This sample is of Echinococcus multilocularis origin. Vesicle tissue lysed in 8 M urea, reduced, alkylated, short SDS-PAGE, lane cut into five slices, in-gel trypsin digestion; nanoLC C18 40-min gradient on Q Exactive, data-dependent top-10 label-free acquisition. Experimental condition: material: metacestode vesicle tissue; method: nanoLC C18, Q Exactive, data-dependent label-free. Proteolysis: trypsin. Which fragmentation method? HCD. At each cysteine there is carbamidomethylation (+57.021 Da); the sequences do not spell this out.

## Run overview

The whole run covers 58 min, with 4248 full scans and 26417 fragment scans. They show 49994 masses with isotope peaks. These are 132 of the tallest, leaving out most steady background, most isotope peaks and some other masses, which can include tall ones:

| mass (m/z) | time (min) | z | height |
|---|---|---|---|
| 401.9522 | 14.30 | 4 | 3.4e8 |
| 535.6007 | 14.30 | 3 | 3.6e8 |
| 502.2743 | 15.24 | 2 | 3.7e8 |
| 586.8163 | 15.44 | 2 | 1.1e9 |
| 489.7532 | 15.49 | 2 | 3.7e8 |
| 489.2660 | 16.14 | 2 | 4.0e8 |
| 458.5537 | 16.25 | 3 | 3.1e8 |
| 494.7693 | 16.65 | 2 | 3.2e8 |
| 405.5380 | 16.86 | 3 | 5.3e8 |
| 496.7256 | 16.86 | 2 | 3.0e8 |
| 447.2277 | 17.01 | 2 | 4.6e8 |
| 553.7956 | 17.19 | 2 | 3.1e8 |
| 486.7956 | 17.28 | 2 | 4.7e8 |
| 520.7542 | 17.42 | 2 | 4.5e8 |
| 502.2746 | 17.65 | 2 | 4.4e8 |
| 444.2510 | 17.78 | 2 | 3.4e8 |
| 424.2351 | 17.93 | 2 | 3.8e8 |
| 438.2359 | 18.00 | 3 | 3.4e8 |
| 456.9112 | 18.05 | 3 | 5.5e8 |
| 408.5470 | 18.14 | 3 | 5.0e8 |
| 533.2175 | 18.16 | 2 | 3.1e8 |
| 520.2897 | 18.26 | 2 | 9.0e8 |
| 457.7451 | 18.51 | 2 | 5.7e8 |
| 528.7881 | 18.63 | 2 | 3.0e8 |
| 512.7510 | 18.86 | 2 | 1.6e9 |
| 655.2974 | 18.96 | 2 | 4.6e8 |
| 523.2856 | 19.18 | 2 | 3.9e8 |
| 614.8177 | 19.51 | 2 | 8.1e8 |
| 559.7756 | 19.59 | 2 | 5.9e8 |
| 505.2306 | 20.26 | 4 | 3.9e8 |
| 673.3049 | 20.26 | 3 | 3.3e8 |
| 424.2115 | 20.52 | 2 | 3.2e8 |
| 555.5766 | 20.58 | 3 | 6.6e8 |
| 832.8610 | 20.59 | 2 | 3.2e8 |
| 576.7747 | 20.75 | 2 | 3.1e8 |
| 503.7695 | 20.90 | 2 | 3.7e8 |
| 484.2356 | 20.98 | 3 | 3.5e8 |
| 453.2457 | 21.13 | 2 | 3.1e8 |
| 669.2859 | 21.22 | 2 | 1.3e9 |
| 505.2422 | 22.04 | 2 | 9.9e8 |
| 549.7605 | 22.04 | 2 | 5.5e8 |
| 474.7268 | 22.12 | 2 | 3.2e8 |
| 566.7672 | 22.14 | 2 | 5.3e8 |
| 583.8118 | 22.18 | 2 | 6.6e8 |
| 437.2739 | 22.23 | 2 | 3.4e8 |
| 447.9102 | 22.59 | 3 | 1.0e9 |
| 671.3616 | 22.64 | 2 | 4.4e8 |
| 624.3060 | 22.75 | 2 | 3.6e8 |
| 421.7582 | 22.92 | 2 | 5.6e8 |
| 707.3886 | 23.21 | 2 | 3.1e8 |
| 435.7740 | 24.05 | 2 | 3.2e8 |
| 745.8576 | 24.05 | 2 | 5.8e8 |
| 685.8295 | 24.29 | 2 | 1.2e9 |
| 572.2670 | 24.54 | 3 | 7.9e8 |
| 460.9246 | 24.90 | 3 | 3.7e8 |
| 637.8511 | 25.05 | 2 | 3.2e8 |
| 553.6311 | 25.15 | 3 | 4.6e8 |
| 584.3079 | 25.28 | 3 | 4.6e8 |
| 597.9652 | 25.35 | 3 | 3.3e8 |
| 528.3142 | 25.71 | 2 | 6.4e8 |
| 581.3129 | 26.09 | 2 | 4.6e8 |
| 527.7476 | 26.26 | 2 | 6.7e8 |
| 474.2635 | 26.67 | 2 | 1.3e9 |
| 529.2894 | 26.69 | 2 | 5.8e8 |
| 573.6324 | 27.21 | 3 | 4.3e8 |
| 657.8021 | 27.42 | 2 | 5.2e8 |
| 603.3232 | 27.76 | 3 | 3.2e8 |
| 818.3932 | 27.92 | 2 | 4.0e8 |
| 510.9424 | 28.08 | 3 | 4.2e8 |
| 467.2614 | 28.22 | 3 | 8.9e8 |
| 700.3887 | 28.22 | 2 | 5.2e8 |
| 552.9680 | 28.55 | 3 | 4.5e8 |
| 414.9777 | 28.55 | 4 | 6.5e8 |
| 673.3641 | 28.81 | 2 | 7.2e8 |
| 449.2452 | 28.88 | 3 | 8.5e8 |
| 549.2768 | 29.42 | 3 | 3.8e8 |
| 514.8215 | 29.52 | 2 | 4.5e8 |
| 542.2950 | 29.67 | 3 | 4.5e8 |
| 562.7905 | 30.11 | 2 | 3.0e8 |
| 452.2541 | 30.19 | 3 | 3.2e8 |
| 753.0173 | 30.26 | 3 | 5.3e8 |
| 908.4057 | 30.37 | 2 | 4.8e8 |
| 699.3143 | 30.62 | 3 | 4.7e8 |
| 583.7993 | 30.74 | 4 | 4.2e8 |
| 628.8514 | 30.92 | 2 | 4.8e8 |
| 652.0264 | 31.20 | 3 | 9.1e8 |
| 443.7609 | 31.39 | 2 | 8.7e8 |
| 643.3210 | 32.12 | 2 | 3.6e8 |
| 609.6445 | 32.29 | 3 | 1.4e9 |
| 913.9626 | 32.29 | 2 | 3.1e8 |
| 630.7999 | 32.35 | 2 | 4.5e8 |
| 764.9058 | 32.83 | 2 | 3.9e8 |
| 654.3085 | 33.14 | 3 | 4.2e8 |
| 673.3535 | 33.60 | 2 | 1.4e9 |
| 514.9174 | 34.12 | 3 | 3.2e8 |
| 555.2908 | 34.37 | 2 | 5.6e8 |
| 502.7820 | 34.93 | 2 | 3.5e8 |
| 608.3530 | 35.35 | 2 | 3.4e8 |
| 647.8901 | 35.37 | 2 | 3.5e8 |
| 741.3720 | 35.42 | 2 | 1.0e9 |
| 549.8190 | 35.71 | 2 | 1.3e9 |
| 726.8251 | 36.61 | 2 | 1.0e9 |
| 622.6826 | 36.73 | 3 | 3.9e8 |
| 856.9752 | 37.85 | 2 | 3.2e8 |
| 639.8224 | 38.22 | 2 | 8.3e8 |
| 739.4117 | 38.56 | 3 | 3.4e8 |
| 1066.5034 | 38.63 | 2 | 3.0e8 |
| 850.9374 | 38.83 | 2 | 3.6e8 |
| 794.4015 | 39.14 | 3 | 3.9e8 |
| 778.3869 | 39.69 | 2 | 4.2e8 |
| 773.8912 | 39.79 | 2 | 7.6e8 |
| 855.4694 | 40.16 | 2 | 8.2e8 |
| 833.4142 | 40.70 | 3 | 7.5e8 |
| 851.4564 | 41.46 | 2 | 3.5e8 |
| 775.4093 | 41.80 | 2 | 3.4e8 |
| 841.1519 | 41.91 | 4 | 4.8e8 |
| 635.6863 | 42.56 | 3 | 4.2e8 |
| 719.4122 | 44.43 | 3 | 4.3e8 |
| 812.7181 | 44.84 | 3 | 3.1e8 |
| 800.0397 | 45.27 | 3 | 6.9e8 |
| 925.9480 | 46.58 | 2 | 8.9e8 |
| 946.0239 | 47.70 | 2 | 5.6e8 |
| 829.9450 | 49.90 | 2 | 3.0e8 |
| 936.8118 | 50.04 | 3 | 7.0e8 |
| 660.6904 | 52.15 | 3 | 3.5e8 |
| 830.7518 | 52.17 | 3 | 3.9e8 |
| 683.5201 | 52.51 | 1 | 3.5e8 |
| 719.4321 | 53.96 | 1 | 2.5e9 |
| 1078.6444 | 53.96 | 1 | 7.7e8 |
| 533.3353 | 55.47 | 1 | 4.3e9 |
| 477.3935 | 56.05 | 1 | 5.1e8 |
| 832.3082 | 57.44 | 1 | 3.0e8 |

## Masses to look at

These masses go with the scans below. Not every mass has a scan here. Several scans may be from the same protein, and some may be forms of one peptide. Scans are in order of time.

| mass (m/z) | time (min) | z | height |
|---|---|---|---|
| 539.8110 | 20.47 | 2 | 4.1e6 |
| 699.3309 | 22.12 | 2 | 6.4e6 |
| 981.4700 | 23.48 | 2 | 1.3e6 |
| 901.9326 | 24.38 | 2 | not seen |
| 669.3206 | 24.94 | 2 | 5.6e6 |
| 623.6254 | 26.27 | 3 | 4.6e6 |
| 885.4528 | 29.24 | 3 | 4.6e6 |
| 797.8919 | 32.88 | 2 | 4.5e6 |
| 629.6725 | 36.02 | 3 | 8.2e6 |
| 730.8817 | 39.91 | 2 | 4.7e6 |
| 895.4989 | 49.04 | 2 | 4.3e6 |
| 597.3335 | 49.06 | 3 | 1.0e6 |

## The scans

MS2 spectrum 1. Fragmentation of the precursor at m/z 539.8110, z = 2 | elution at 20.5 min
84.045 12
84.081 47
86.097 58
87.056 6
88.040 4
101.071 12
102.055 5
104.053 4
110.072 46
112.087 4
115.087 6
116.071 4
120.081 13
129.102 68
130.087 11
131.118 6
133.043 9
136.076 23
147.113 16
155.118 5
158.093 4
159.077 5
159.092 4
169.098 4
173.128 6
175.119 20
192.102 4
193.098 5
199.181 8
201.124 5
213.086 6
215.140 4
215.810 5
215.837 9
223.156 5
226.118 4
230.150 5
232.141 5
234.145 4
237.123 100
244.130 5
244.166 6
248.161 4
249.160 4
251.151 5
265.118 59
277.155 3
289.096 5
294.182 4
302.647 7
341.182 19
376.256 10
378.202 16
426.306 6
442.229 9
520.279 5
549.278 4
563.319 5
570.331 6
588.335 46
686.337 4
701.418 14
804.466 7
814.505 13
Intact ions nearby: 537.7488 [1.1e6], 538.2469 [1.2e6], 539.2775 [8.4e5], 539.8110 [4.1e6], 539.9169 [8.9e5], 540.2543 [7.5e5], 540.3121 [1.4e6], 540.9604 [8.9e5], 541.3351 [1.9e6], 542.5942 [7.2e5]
Putative IDs:
1. TYLLPDKTK, very strong, 99%
Protein: Synaptotagmin protein 4 (A0A068Y6M1)
Labelled peaks:
84.045 12 ?
84.081 47 imm. K-NH3
86.097 58 imm. L/I
87.056 6 ?
88.040 4 imm. D
101.071 12 ?
102.055 5 ?
104.053 4 ?
110.072 46 ?
112.087 4 ?
115.087 6 ?
116.071 4 ?
120.081 13 ?
129.102 68 y(1)-H2O
130.087 11 y(1)-NH3
131.118 6 ?
133.043 9 ?
136.076 23 imm. Y
147.113 16 y(1)
155.118 5 ?
158.093 4 ?
159.077 5 ?
159.092 4 ?
169.098 4 ?
173.128 6 ?
175.119 20 ?
192.102 4 ?
193.098 5 ?
199.181 8 ?
201.124 5 ?
213.086 6 internal PD
215.140 4 ?
215.810 5 ?
215.837 9 ?
223.156 5 ?
226.118 4 ?
230.150 5 y(2)-H2O
232.141 5 ?
234.145 4 ?
237.123 100 a(2)
244.130 5 internal DK
244.166 6 ?
248.161 4 y(2)
249.160 4 internal YL-CO
251.151 5 ?
265.118 59 b(2)
277.155 3 internal YL
289.096 5 ?
294.182 4 ?
302.647 7 ?
341.182 19 internal PDK
376.256 10 y(3)
378.202 16 b(3)
426.306 6 ?
442.229 9 internal PDKT
520.279 5 ?
549.278 4 ?
563.319 5 ?
570.331 6 b(5)-H2O
588.335 46 b(5)
686.337 4 ?
701.418 14 y(6)
804.466 7 ?
814.505 13 y(7)

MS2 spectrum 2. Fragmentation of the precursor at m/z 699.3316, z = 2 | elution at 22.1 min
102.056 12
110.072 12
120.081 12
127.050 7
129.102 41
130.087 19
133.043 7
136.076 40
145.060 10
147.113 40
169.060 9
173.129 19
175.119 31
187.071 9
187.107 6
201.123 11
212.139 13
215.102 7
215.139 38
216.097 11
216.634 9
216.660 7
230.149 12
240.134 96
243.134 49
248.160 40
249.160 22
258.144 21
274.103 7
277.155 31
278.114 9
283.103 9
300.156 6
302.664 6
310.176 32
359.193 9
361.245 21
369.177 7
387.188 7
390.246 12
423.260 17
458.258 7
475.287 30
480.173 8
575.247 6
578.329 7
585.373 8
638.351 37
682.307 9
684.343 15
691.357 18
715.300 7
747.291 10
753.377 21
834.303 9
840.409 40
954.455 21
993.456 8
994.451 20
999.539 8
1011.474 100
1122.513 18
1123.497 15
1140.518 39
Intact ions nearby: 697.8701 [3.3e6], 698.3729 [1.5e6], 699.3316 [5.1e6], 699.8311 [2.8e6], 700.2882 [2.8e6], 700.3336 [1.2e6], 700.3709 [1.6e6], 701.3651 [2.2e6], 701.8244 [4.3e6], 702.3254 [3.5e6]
Putative IDs:
1. GSLEGNSDYNLTK, very strong, 99%
Protein: Synaptotagmin protein 4 (A0A068Y6M1)
Labelled peaks:
102.056 12 imm. E
110.072 12 ?
120.081 12 ?
127.050 7 b(2)-H2O
129.102 41 y(1)-H2O
130.087 19 y(1)-NH3
133.043 7 ?
136.076 40 imm. Y
145.060 10 b(2)
147.113 40 y(1)
169.060 9 internal EG-H2O
173.129 19 internal SL-CO
175.119 31 ?
187.071 9 internal EG
187.107 6 ?
201.123 11 internal SL
212.139 13 ?
215.102 7 ?
215.139 38 internal LT
216.097 11 ?
216.634 9 ?
216.660 7 ?
230.149 12 a(3)
240.134 96 b(3)-H2O
243.134 49 internal LE
248.160 40 y(2)
249.160 22 ?
258.144 21 b(3)
274.103 7 ?
277.155 31 ?
278.114 9 internal YN
283.103 9 ?
300.156 6 internal LEG
302.664 6 ?
310.176 32 ?
359.193 9 a(4)
361.245 21 y(3)
369.177 7 b(4)-H2O
387.188 7 b(4)
390.246 12 ?
423.260 17 ?
458.258 7 y(4)-NH3
475.287 30 y(4)
480.173 8 internal NSDY
575.247 6 ?
578.329 7 ?
585.373 8 ?
638.351 37 y(5)
682.307 9 ?
684.343 15 ?
691.357 18 ?
715.300 7 ?
747.291 10 ?
753.377 21 y(6)
834.303 9 ?
840.409 40 y(7)
954.455 21 y(8)
993.456 8 y(9)-H2O
994.451 20 y(9)-NH3
999.539 8 ?
1011.474 100 y(9)
1122.513 18 y(10)-H2O
1123.497 15 y(10)-NH3
1140.518 39 y(10)

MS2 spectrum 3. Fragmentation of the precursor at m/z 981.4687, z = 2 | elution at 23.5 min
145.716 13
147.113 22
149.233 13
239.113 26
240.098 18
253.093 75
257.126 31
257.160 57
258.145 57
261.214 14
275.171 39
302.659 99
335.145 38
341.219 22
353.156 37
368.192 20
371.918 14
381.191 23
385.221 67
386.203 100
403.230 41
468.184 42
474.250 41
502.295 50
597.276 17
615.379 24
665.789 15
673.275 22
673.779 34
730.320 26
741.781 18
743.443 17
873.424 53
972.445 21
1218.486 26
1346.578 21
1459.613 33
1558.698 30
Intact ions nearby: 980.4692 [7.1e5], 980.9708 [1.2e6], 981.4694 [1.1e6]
Putative IDs:
1. SQHDKN[+0.9840]CEFAQLVQQK with an M+1 precursor, strong, 90%
Protein: Syntaxin binding protein 1 (EmuJ_000380500, A0A068Y2M2)
Labelled peaks:
145.716 13 ?
147.113 22 y(1)
149.233 13 ?
239.113 26 ?
240.098 18 ?
253.093 75 internal HD
257.126 31 internal QQ
257.160 57 y(2)-H2O
258.145 57 y(2)-NH3
261.214 14 ?
275.171 39 y(2)
302.659 99 ?
335.145 38 b(3)-H2O
341.219 22 internal QLV
353.156 37 b(3)
368.192 20 ?
371.918 14 ?
381.191 23 internal HDK
385.221 67 y(3)-H2O
386.203 100 y(3)-NH3
403.230 41 y(3)
468.184 42 b(4)
474.250 41 ?
502.295 50 y(4)
597.276 17 ?
615.379 24 y(5)
665.789 15 ?
673.275 22 ?
673.779 34 b(11)(2+)
730.320 26 b(12)(2+)
741.781 18 ?
743.443 17 y(6)
873.424 53 y(14)(2+)
972.445 21 parent-NH3(2+)
1218.486 26 b(10)
1346.578 21 ?
1459.613 33 b(12)
1558.698 30 b(13)

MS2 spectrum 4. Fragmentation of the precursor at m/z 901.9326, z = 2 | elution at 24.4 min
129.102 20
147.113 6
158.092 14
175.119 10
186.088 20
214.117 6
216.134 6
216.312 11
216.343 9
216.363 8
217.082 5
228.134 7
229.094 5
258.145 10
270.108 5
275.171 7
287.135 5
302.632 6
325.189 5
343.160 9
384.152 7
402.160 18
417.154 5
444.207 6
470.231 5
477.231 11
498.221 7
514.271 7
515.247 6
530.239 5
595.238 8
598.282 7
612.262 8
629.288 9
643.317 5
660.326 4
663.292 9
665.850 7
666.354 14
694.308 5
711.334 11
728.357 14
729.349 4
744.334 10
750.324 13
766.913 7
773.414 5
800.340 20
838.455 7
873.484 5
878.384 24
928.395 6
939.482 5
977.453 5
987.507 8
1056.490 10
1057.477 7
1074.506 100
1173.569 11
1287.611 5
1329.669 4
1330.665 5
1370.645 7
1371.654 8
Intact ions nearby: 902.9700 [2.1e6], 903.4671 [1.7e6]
Putative IDs:
1. NATDLNVPVGASGESDQK with an M+1 precursor, very strong, 99%
Protein: Synaptotagmin protein 4 (A0A068Y6M1)
Labelled peaks:
129.102 20 y(1)-H2O
147.113 6 y(1)
158.092 14 a(2)
175.119 10 ?
186.088 20 b(2)
214.117 6 internal NV
216.134 6 ?
216.312 11 ?
216.343 9 ?
216.363 8 ?
217.082 5 internal TD
228.134 7 internal LN
229.094 5 ?
258.145 10 y(2)-NH3
270.108 5 b(3)-NH3
275.171 7 y(2)
287.135 5 b(3)
302.632 6 ?
325.189 5 internal PVGA
343.160 9 internal DLN
384.152 7 b(4)-H2O
402.160 18 b(4)
417.154 5 ?
444.207 6 internal TDLN
470.231 5 ?
477.231 11 y(4)
498.221 7 b(5)-NH3
514.271 7 ?
515.247 6 b(5)
530.239 5 ?
595.238 8 ?
598.282 7 ?
612.262 8 b(6)-NH3
629.288 9 b(6)
643.317 5 ?
660.326 4 ?
663.292 9 y(6)
665.850 7 ?
666.354 14 ?
694.308 5 ?
711.334 11 b(7)-NH3
728.357 14 b(7)
729.349 4 ?
744.334 10 ?
750.324 13 y(7)
766.913 7 ?
773.414 5 ?
800.340 20 ?
838.455 7 ?
873.484 5 ?
878.384 24 y(9)
928.395 6 ?
939.482 5 ?
977.453 5 y(10)
987.507 8 ?
1056.490 10 y(11)-H2O
1057.477 7 y(11)-NH3
1074.506 100 y(11)
1173.569 11 y(12)
1287.611 5 y(13)
1329.669 4 ?
1330.665 5 ?
1370.645 7 ?
1371.654 8 ?

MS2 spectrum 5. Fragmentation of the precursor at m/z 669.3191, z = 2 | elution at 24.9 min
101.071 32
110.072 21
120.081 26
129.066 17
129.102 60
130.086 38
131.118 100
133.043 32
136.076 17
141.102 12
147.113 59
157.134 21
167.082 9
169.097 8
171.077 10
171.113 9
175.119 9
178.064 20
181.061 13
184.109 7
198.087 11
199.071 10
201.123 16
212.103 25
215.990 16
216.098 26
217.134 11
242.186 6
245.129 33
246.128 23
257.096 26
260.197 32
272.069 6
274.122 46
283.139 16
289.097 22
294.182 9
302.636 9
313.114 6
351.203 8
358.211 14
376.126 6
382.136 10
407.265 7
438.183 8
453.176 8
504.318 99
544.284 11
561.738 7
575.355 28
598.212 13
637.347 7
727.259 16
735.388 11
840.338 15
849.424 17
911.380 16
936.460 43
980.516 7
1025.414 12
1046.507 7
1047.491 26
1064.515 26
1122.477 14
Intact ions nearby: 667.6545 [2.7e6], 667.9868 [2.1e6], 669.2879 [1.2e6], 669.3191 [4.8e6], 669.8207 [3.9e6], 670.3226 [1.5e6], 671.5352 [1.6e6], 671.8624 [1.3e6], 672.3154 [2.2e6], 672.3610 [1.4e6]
Putative IDs:
1. LCQSNCAPFIK, very strong, 99%
Protein: Syntaxin binding protein 1 (EmuJ_000380500, A0A068Y2M2)
Labelled peaks:
101.071 32 imm. Q
110.072 21 ?
120.081 26 imm. F
129.066 17 ?
129.102 60 y(1)-H2O
130.086 38 y(1)-NH3
131.118 100 ?
133.043 32 imm. C(cam)
136.076 17 ?
141.102 12 ?
147.113 59 y(1)
157.134 21 ?
167.082 9 ?
169.097 8 ?
171.077 10 ?
171.113 9 ?
175.119 9 ?
178.064 20 ?
181.061 13 ?
184.109 7 ?
198.087 11 ?
199.071 10 ?
201.123 16 ?
212.103 25 ?
215.990 16 ?
216.098 26 ?
217.134 11 ?
242.186 6 y(2)-H2O
245.129 33 ?
246.128 23 a(2)
257.096 26 ?
260.197 32 y(2)
272.069 6 ?
274.122 46 b(2)
283.139 16 ?
289.097 22 ?
294.182 9 ?
302.636 9 ?
313.114 6 ?
351.203 8 ?
358.211 14 internal PFI
376.126 6 internal CQS
382.136 10 ?
407.265 7 y(3)
438.183 8 ?
453.176 8 ?
504.318 99 y(4)
544.284 11 ?
561.738 7 ?
575.355 28 y(5)
598.212 13 ?
637.347 7 ?
727.259 16 ?
735.388 11 y(6)
840.338 15 ?
849.424 17 y(7)
911.380 16 ?
936.460 43 y(8)
980.516 7 ?
1025.414 12 ?
1046.507 7 y(9)-H2O
1047.491 26 y(9)-NH3
1064.515 26 y(9)
1122.477 14 ?

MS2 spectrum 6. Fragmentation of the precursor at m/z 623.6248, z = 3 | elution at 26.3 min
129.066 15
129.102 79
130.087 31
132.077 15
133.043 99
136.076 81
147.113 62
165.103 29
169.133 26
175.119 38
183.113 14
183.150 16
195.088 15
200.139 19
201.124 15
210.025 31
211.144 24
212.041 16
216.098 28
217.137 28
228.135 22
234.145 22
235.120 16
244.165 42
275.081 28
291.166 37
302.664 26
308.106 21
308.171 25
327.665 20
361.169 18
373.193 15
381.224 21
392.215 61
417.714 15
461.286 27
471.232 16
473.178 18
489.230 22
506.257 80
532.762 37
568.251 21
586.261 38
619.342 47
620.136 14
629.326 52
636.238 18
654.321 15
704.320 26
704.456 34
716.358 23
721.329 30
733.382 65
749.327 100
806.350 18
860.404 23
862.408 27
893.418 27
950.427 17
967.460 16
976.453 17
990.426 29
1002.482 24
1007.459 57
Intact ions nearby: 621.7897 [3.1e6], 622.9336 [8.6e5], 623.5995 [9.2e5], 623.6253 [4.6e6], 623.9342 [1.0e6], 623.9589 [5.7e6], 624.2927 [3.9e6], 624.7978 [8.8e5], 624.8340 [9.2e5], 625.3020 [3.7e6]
Putative IDs:
1. LGHYDYLGGCNLNTGSK, very strong, 99%
Protein: Synaptotagmin protein 4 (A0A068Y6M1)
Labelled peaks:
129.066 15 ?
129.102 79 y(1)-H2O
130.087 31 y(1)-NH3
132.077 15 ?
133.043 99 imm. C(cam)
136.076 81 imm. Y
147.113 62 y(1)
165.103 29 ?
169.133 26 ?
175.119 38 ?
183.113 14 ?
183.150 16 ?
195.088 15 internal GH
200.139 19 internal NL-CO
201.124 15 ?
210.025 31 ?
211.144 24 ?
212.041 16 ?
216.098 28 internal NT
217.137 28 ?
228.135 22 internal NL
234.145 22 y(2)
235.120 16 ?
244.165 42 ?
275.081 28 internal CN
291.166 37 y(3)
302.664 26 ?
308.106 21 ?
308.171 25 b(3)
327.665 20 ?
361.169 18 ?
373.193 15 ?
381.224 21 ?
392.215 61 y(4)
417.714 15 ?
461.286 27 ?
471.232 16 b(4)
473.178 18 internal GHYD
489.230 22 y(5)-NH3
506.257 80 y(5)
532.762 37 ?
568.251 21 b(5)-H2O
586.261 38 b(5)
619.342 47 y(6)
620.136 14 ?
629.326 52 ?
636.238 18 ?
654.321 15 ?
704.320 26 ?
704.456 34 ?
716.358 23 y(7)-NH3
721.329 30 a(6)
733.382 65 y(7)
749.327 100 b(6)
806.350 18 ?
860.404 23 ?
862.408 27 b(7)
893.418 27 y(8)
950.427 17 y(9)
967.460 16 ?
976.453 17 b(9)
990.426 29 y(10)-NH3
1002.482 24 ?
1007.459 57 y(10)

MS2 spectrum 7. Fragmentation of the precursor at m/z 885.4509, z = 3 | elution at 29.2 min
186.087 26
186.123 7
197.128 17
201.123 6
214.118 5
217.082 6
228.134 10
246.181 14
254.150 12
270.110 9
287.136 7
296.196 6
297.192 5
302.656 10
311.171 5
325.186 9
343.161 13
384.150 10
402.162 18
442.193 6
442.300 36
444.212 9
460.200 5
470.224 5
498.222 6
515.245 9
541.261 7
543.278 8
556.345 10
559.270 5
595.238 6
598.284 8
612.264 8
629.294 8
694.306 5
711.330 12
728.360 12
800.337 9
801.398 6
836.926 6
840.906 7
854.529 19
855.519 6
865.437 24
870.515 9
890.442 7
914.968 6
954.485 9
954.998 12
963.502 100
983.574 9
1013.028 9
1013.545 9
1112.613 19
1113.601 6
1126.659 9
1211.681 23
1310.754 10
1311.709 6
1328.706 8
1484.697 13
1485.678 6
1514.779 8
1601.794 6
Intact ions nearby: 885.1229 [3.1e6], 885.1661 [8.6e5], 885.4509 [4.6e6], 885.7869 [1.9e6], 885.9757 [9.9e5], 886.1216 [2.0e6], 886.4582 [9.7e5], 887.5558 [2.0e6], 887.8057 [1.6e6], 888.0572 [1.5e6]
Putative IDs:
1. NATDLNVPVGASGESDQKNSLNPVVK with an M+1 precursor, very strong, 99%
Protein: Synaptotagmin protein 4 (A0A068Y6M1)
Labelled peaks:
186.087 26 b(2)
186.123 7 internal NV-CO
197.128 17 internal VP
201.123 6 internal SL
214.118 5 internal NV
217.082 6 internal TD
228.134 10 internal LN
246.181 14 y(2)
254.150 12 internal PVG
270.110 9 b(3)-NH3
287.136 7 b(3)
296.196 6 internal VPV
297.192 5 ?
302.656 10 ?
311.171 5 internal NVP
325.186 9 internal LNP
343.161 13 internal DLN
384.150 10 b(4)-H2O
402.162 18 b(4)
442.193 6 ?
442.300 36 y(4)
444.212 9 internal TDLN
460.200 5 ?
470.224 5 ?
498.222 6 b(5)-NH3
515.245 9 b(5)
541.261 7 ?
543.278 8 ?
556.345 10 y(5)
559.270 5 ?
595.238 6 ?
598.284 8 ?
612.264 8 b(6)-NH3
629.294 8 b(6)
694.306 5 ?
711.330 12 b(7)-NH3
728.360 12 b(7)
800.337 9 ?
801.398 6 y(15)(2+)
836.926 6 y(16)(2+)
840.906 7 ?
854.529 19 ?
855.519 6 ?
865.437 24 y(17)(2+)
870.515 9 y(8)
890.442 7 ?
914.968 6 y(18)(2+)
954.485 9 y(19)-H2O(2+)
954.998 12 y(19)-NH3(2+)
963.502 100 y(19)(2+)
983.574 9 ?
1013.028 9 y(20)(2+)
1013.545 9 ?
1112.613 19 ?
1113.601 6 ?
1126.659 9 y(10)
1211.681 23 ?
1310.754 10 ?
1311.709 6 y(12)-NH3
1328.706 8 y(12)
1484.697 13 ?
1485.678 6 ?
1514.779 8 y(14)
1601.794 6 y(15)

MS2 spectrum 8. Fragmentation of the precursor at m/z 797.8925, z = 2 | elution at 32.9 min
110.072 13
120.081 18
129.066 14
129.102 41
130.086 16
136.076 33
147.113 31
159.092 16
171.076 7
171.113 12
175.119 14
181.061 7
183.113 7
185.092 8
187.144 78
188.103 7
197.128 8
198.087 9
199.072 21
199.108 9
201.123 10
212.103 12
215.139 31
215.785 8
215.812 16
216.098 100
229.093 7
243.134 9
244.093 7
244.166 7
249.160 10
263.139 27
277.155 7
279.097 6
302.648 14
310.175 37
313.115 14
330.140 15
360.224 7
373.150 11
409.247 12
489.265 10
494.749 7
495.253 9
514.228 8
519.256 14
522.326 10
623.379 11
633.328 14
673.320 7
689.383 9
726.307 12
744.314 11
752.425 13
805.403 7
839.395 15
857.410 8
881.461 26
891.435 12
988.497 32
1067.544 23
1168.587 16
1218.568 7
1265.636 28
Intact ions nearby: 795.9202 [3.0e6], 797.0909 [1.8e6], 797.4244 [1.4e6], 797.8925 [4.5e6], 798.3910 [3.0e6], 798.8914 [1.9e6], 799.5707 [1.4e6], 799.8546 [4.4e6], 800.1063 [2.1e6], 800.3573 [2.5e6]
Putative IDs:
1. TNNPTWEETLVYK, very strong, 99%
Protein: Synaptotagmin protein 4 (A0A068Y6M1)
Labelled peaks:
110.072 13 ?
120.081 18 ?
129.066 14 ?
129.102 41 y(1)-H2O
130.086 16 y(1)-NH3
136.076 33 imm. Y
147.113 31 y(1)
159.092 16 imm. W
171.076 7 ?
171.113 12 internal PT-CO
175.119 14 ?
181.061 7 ?
183.113 7 ?
185.092 8 ?
187.144 78 internal TL-CO
188.103 7 a(2)
197.128 8 internal TL-H2O
198.087 9 b(2)-H2O
199.072 21 b(2)-NH3
199.108 9 internal PT
201.123 10 ?
212.103 12 internal NP
215.139 31 internal TL
215.785 8 ?
215.812 16 ?
216.098 100 b(2)
229.093 7 internal NN
243.134 9 ?
244.093 7 ?
244.166 7 ?
249.160 10 ?
263.139 27 internal VY
277.155 7 ?
279.097 6 ?
302.648 14 ?
310.175 37 y(2)
313.115 14 b(3)-NH3
330.140 15 b(3)
360.224 7 ?
373.150 11 ?
409.247 12 y(3)
489.265 10 ?
494.749 7 ?
495.253 9 ?
514.228 8 internal PTWE
519.256 14 ?
522.326 10 y(4)
623.379 11 y(5)
633.328 14 y(10)(2+)
673.320 7 ?
689.383 9 ?
726.307 12 ?
744.314 11 ?
752.425 13 y(6)
805.403 7 ?
839.395 15 ?
857.410 8 ?
881.461 26 y(7)
891.435 12 ?
988.497 32 ?
1067.544 23 y(8)
1168.587 16 y(9)
1218.568 7 ?
1265.636 28 y(10)

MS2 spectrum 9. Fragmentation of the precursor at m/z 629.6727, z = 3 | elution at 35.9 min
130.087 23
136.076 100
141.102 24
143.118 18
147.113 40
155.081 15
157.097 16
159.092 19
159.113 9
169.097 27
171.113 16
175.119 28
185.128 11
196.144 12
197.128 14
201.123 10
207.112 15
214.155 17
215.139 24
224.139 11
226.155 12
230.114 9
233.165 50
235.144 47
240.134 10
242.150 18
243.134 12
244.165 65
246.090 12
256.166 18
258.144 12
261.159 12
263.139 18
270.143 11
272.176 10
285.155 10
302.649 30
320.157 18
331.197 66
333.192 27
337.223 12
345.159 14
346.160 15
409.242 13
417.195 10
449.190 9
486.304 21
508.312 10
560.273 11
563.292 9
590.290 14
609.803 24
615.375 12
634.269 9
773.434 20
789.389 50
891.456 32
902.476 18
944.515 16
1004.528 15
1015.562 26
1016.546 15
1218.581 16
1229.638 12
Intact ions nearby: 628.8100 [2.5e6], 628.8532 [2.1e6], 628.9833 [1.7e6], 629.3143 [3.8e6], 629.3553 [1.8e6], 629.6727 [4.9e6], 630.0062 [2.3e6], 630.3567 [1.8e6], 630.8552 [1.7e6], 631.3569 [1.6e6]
Putative IDs:
1. FLPATQGDLGELHVYVK, strong, 90%
Protein: Synaptotagmin protein 4 (A0A068Y6M1)
Labelled peaks:
130.087 23 y(1)-NH3
136.076 100 imm. Y
141.102 24 ?
143.118 18 ?
147.113 40 y(1)
155.081 15 ?
157.097 16 ?
159.092 19 ?
159.113 9 ?
169.097 27 ?
171.113 16 ?
175.119 28 ?
185.128 11 ?
196.144 12 ?
197.128 14 ?
201.123 10 ?
207.112 15 ?
214.155 17 ?
215.139 24 ?
224.139 11 ?
226.155 12 ?
230.114 9 ?
233.165 50 a(2)
235.144 47 ?
240.134 10 ?
242.150 18 ?
243.134 12 ?
244.165 65 ?
246.090 12 ?
256.166 18 ?
258.144 12 ?
261.159 12 b(2)
263.139 18 ?
270.143 11 internal PAT
272.176 10 ?
285.155 10 ?
302.649 30 ?
320.157 18 ?
331.197 66 ?
333.192 27 ?
337.223 12 ?
345.159 14 ?
346.160 15 ?
409.242 13 y(3)
417.195 10 ?
449.190 9 ?
486.304 21 ?
508.312 10 y(4)
560.273 11 ?
563.292 9 ?
590.290 14 ?
609.803 24 ?
615.375 12 ?
634.269 9 ?
773.434 20 ?
789.389 50 ?
891.456 32 ?
902.476 18 ?
944.515 16 y(8)
1004.528 15 ?
1015.562 26 ?
1016.546 15 ?
1218.581 16 ?
1229.638 12 y(11)

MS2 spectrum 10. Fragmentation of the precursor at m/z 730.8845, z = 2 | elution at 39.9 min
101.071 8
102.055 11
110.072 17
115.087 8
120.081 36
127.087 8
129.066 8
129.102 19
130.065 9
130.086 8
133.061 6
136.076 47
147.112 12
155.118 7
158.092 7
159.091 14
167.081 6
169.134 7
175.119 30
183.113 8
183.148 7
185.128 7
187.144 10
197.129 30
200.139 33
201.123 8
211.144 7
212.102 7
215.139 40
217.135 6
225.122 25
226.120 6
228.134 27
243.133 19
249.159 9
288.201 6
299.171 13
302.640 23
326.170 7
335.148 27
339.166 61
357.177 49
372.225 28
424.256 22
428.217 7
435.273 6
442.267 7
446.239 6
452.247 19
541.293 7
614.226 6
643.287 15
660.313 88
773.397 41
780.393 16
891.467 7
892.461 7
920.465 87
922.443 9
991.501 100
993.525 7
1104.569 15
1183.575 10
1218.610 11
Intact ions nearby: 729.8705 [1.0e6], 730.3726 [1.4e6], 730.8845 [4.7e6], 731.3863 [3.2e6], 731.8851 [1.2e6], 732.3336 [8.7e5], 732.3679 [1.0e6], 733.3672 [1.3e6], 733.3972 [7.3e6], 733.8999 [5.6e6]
Putative IDs:
1. EINIAFLPVECR, very strong, 99%
Protein: Syntaxin binding protein 1 (EmuJ_000380500, A0A068Y2M2)
Labelled peaks:
101.071 8 ?
102.055 11 a(1)
110.072 17 ?
115.087 8 ?
120.081 36 imm. F
127.087 8 ?
129.066 8 ?
129.102 19 ?
130.065 9 ?
130.086 8 ?
133.061 6 ?
136.076 47 ?
147.112 12 ?
155.118 7 ?
158.092 7 y(1)-NH3
159.091 14 ?
167.081 6 ?
169.134 7 internal PV-CO
175.119 30 y(1)
183.113 8 ?
183.148 7 internal LP-CO
185.128 7 internal IA
187.144 10 ?
197.129 30 internal PV
200.139 33 internal IN-CO
201.123 8 ?
211.144 7 internal LP
212.102 7 ?
215.139 40 a(2)
217.135 6 ?
225.122 25 b(2)-H2O
226.120 6 ?
228.134 27 internal IN
243.133 19 b(2)
249.159 9 ?
288.201 6 ?
299.171 13 internal NIA
302.640 23 ?
326.170 7 internal PVE
335.148 27 y(2)
339.166 61 b(3)-H2O
357.177 49 b(3)
372.225 28 ?
424.256 22 ?
428.217 7 ?
435.273 6 ?
442.267 7 ?
446.239 6 internal NIAF
452.247 19 b(4)-H2O
541.293 7 b(5)
614.226 6 ?
643.287 15 y(5)-NH3
660.313 88 y(5)
773.397 41 y(6)
780.393 16 ?
891.467 7 ?
892.461 7 ?
920.465 87 y(7)
922.443 9 ?
991.501 100 y(8)
993.525 7 ?
1104.569 15 ?
1183.575 10 ?
1218.610 11 ?

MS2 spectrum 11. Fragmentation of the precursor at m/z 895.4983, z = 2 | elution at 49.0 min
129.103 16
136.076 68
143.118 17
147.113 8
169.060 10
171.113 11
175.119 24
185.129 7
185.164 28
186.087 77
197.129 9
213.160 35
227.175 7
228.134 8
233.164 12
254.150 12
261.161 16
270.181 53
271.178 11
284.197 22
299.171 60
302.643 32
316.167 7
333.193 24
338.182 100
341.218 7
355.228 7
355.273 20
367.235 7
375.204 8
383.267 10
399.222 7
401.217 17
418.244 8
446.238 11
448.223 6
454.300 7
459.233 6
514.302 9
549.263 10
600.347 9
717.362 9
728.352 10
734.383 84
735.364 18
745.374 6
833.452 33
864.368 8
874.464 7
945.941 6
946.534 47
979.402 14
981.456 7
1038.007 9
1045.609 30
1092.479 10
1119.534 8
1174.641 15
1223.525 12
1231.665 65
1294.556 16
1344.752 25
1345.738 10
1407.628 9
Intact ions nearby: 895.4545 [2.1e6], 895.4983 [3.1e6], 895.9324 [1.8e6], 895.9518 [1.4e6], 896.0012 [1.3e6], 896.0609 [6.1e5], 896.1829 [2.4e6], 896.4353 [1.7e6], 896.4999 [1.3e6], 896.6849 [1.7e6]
Putative IDs:
1. ANLFLGEVLVPLADYR, very strong, 99%
Protein: Synaptotagmin protein 4 (A0A068Y6M1)
Labelled peaks:
129.103 16 ?
136.076 68 imm. Y
143.118 17 internal LG-CO
147.113 8 ?
169.060 10 b(2)-NH3
171.113 11 internal LG
175.119 24 y(1)
185.129 7 internal LA
185.164 28 ?
186.087 77 b(2)
197.129 9 internal VP
213.160 35 ?
227.175 7 ?
228.134 8 internal NL
233.164 12 internal LF-CO
254.150 12 ?
261.161 16 internal LF
270.181 53 ?
271.178 11 a(3)
284.197 22 ?
299.171 60 b(3)
302.643 32 ?
316.167 7 ?
333.193 24 ?
338.182 100 y(2)
341.218 7 ?
355.228 7 ?
355.273 20 ?
367.235 7 ?
375.204 8 internal NLF
383.267 10 ?
399.222 7 internal LGEV
401.217 17 ?
418.244 8 a(4)
446.238 11 b(4)
448.223 6 ?
454.300 7 ?
459.233 6 ?
514.302 9 y(9)-H2O(2+)
549.263 10 ?
600.347 9 ?
717.362 9 y(6)-NH3
728.352 10 ?
734.383 84 y(6)
735.364 18 ?
745.374 6 ?
833.452 33 y(7)
864.368 8 ?
874.464 7 ?
945.941 6 ?
946.534 47 y(8)
979.402 14 ?
981.456 7 ?
1038.007 9 ?
1045.609 30 y(9)
1092.479 10 ?
1119.534 8 ?
1174.641 15 y(10)
1223.525 12 ?
1231.665 65 y(11)
1294.556 16 ?
1344.752 25 y(12)
1345.738 10 ?
1407.628 9 ?
Likely also present: VLGILAMIDEGETDWK (2+, m/z 895.46): y(1) (147.113), b(2) (213.160), b(3) (270.181), y(2) (333.193), b(4) (383.267), y(4) (549.263), y(7) (864.368), y(8) (979.402), y(9) (1092.479), y(10) (1223.525), y(11) (1294.556)

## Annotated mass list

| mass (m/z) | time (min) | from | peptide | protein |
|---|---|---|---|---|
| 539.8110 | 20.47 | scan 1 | TYLLPDKTK | Synaptotagmin protein 4 (A0A068Y6M1) |
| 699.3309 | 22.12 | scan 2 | GSLEGNSDYNLTK | Synaptotagmin protein 4 (A0A068Y6M1) |
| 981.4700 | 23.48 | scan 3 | SQHDKN[+0.9840]CEFAQLVQQK with an M+1 precursor | Syntaxin binding protein 1 (A0A068Y2M2) |
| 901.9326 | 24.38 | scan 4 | NATDLNVPVGASGESDQK with an M+1 precursor | Synaptotagmin protein 4 (A0A068Y6M1) |
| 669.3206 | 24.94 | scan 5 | LCQSNCAPFIK | Syntaxin binding protein 1 (A0A068Y2M2) |
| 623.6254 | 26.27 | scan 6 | LGHYDYLGGCNLNTGSK | Synaptotagmin protein 4 (A0A068Y6M1) |
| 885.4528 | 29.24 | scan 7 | NATDLNVPVGASGESDQKNSLNPVVK with an M+1 precursor | Synaptotagmin protein 4 (A0A068Y6M1) |
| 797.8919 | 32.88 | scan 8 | TNNPTWEETLVYK | Synaptotagmin protein 4 (A0A068Y6M1) |
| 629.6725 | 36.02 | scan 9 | FLPATQGDLGELHVYVK | Synaptotagmin protein 4 (A0A068Y6M1) |
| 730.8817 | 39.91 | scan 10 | EINIAFLPVECR | Syntaxin binding protein 1 (A0A068Y2M2) |
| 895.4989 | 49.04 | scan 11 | ANLFLGEVLVPLADYR | Synaptotagmin protein 4 (A0A068Y6M1) |
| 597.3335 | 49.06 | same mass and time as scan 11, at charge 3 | ANLFLGEVLVPLADYR | Synaptotagmin protein 4 (A0A068Y6M1) |

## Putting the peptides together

- Scans 1, 2, 4, 6, 7, 8, 9 and 11: 8 peptides of Synaptotagmin protein 4 (A0A068Y6M1). These scans cover residues 443-451, 498-513, 527-539, 548-590, 611-623 and 645-661 of its 698 residues.
- Scans 3, 5 and 10: 3 peptides of Syntaxin binding protein 1 (EmuJ_000380500, A0A068Y2M2). These scans cover residues 27-37, 41-52 and 104-119 of its 624 residues.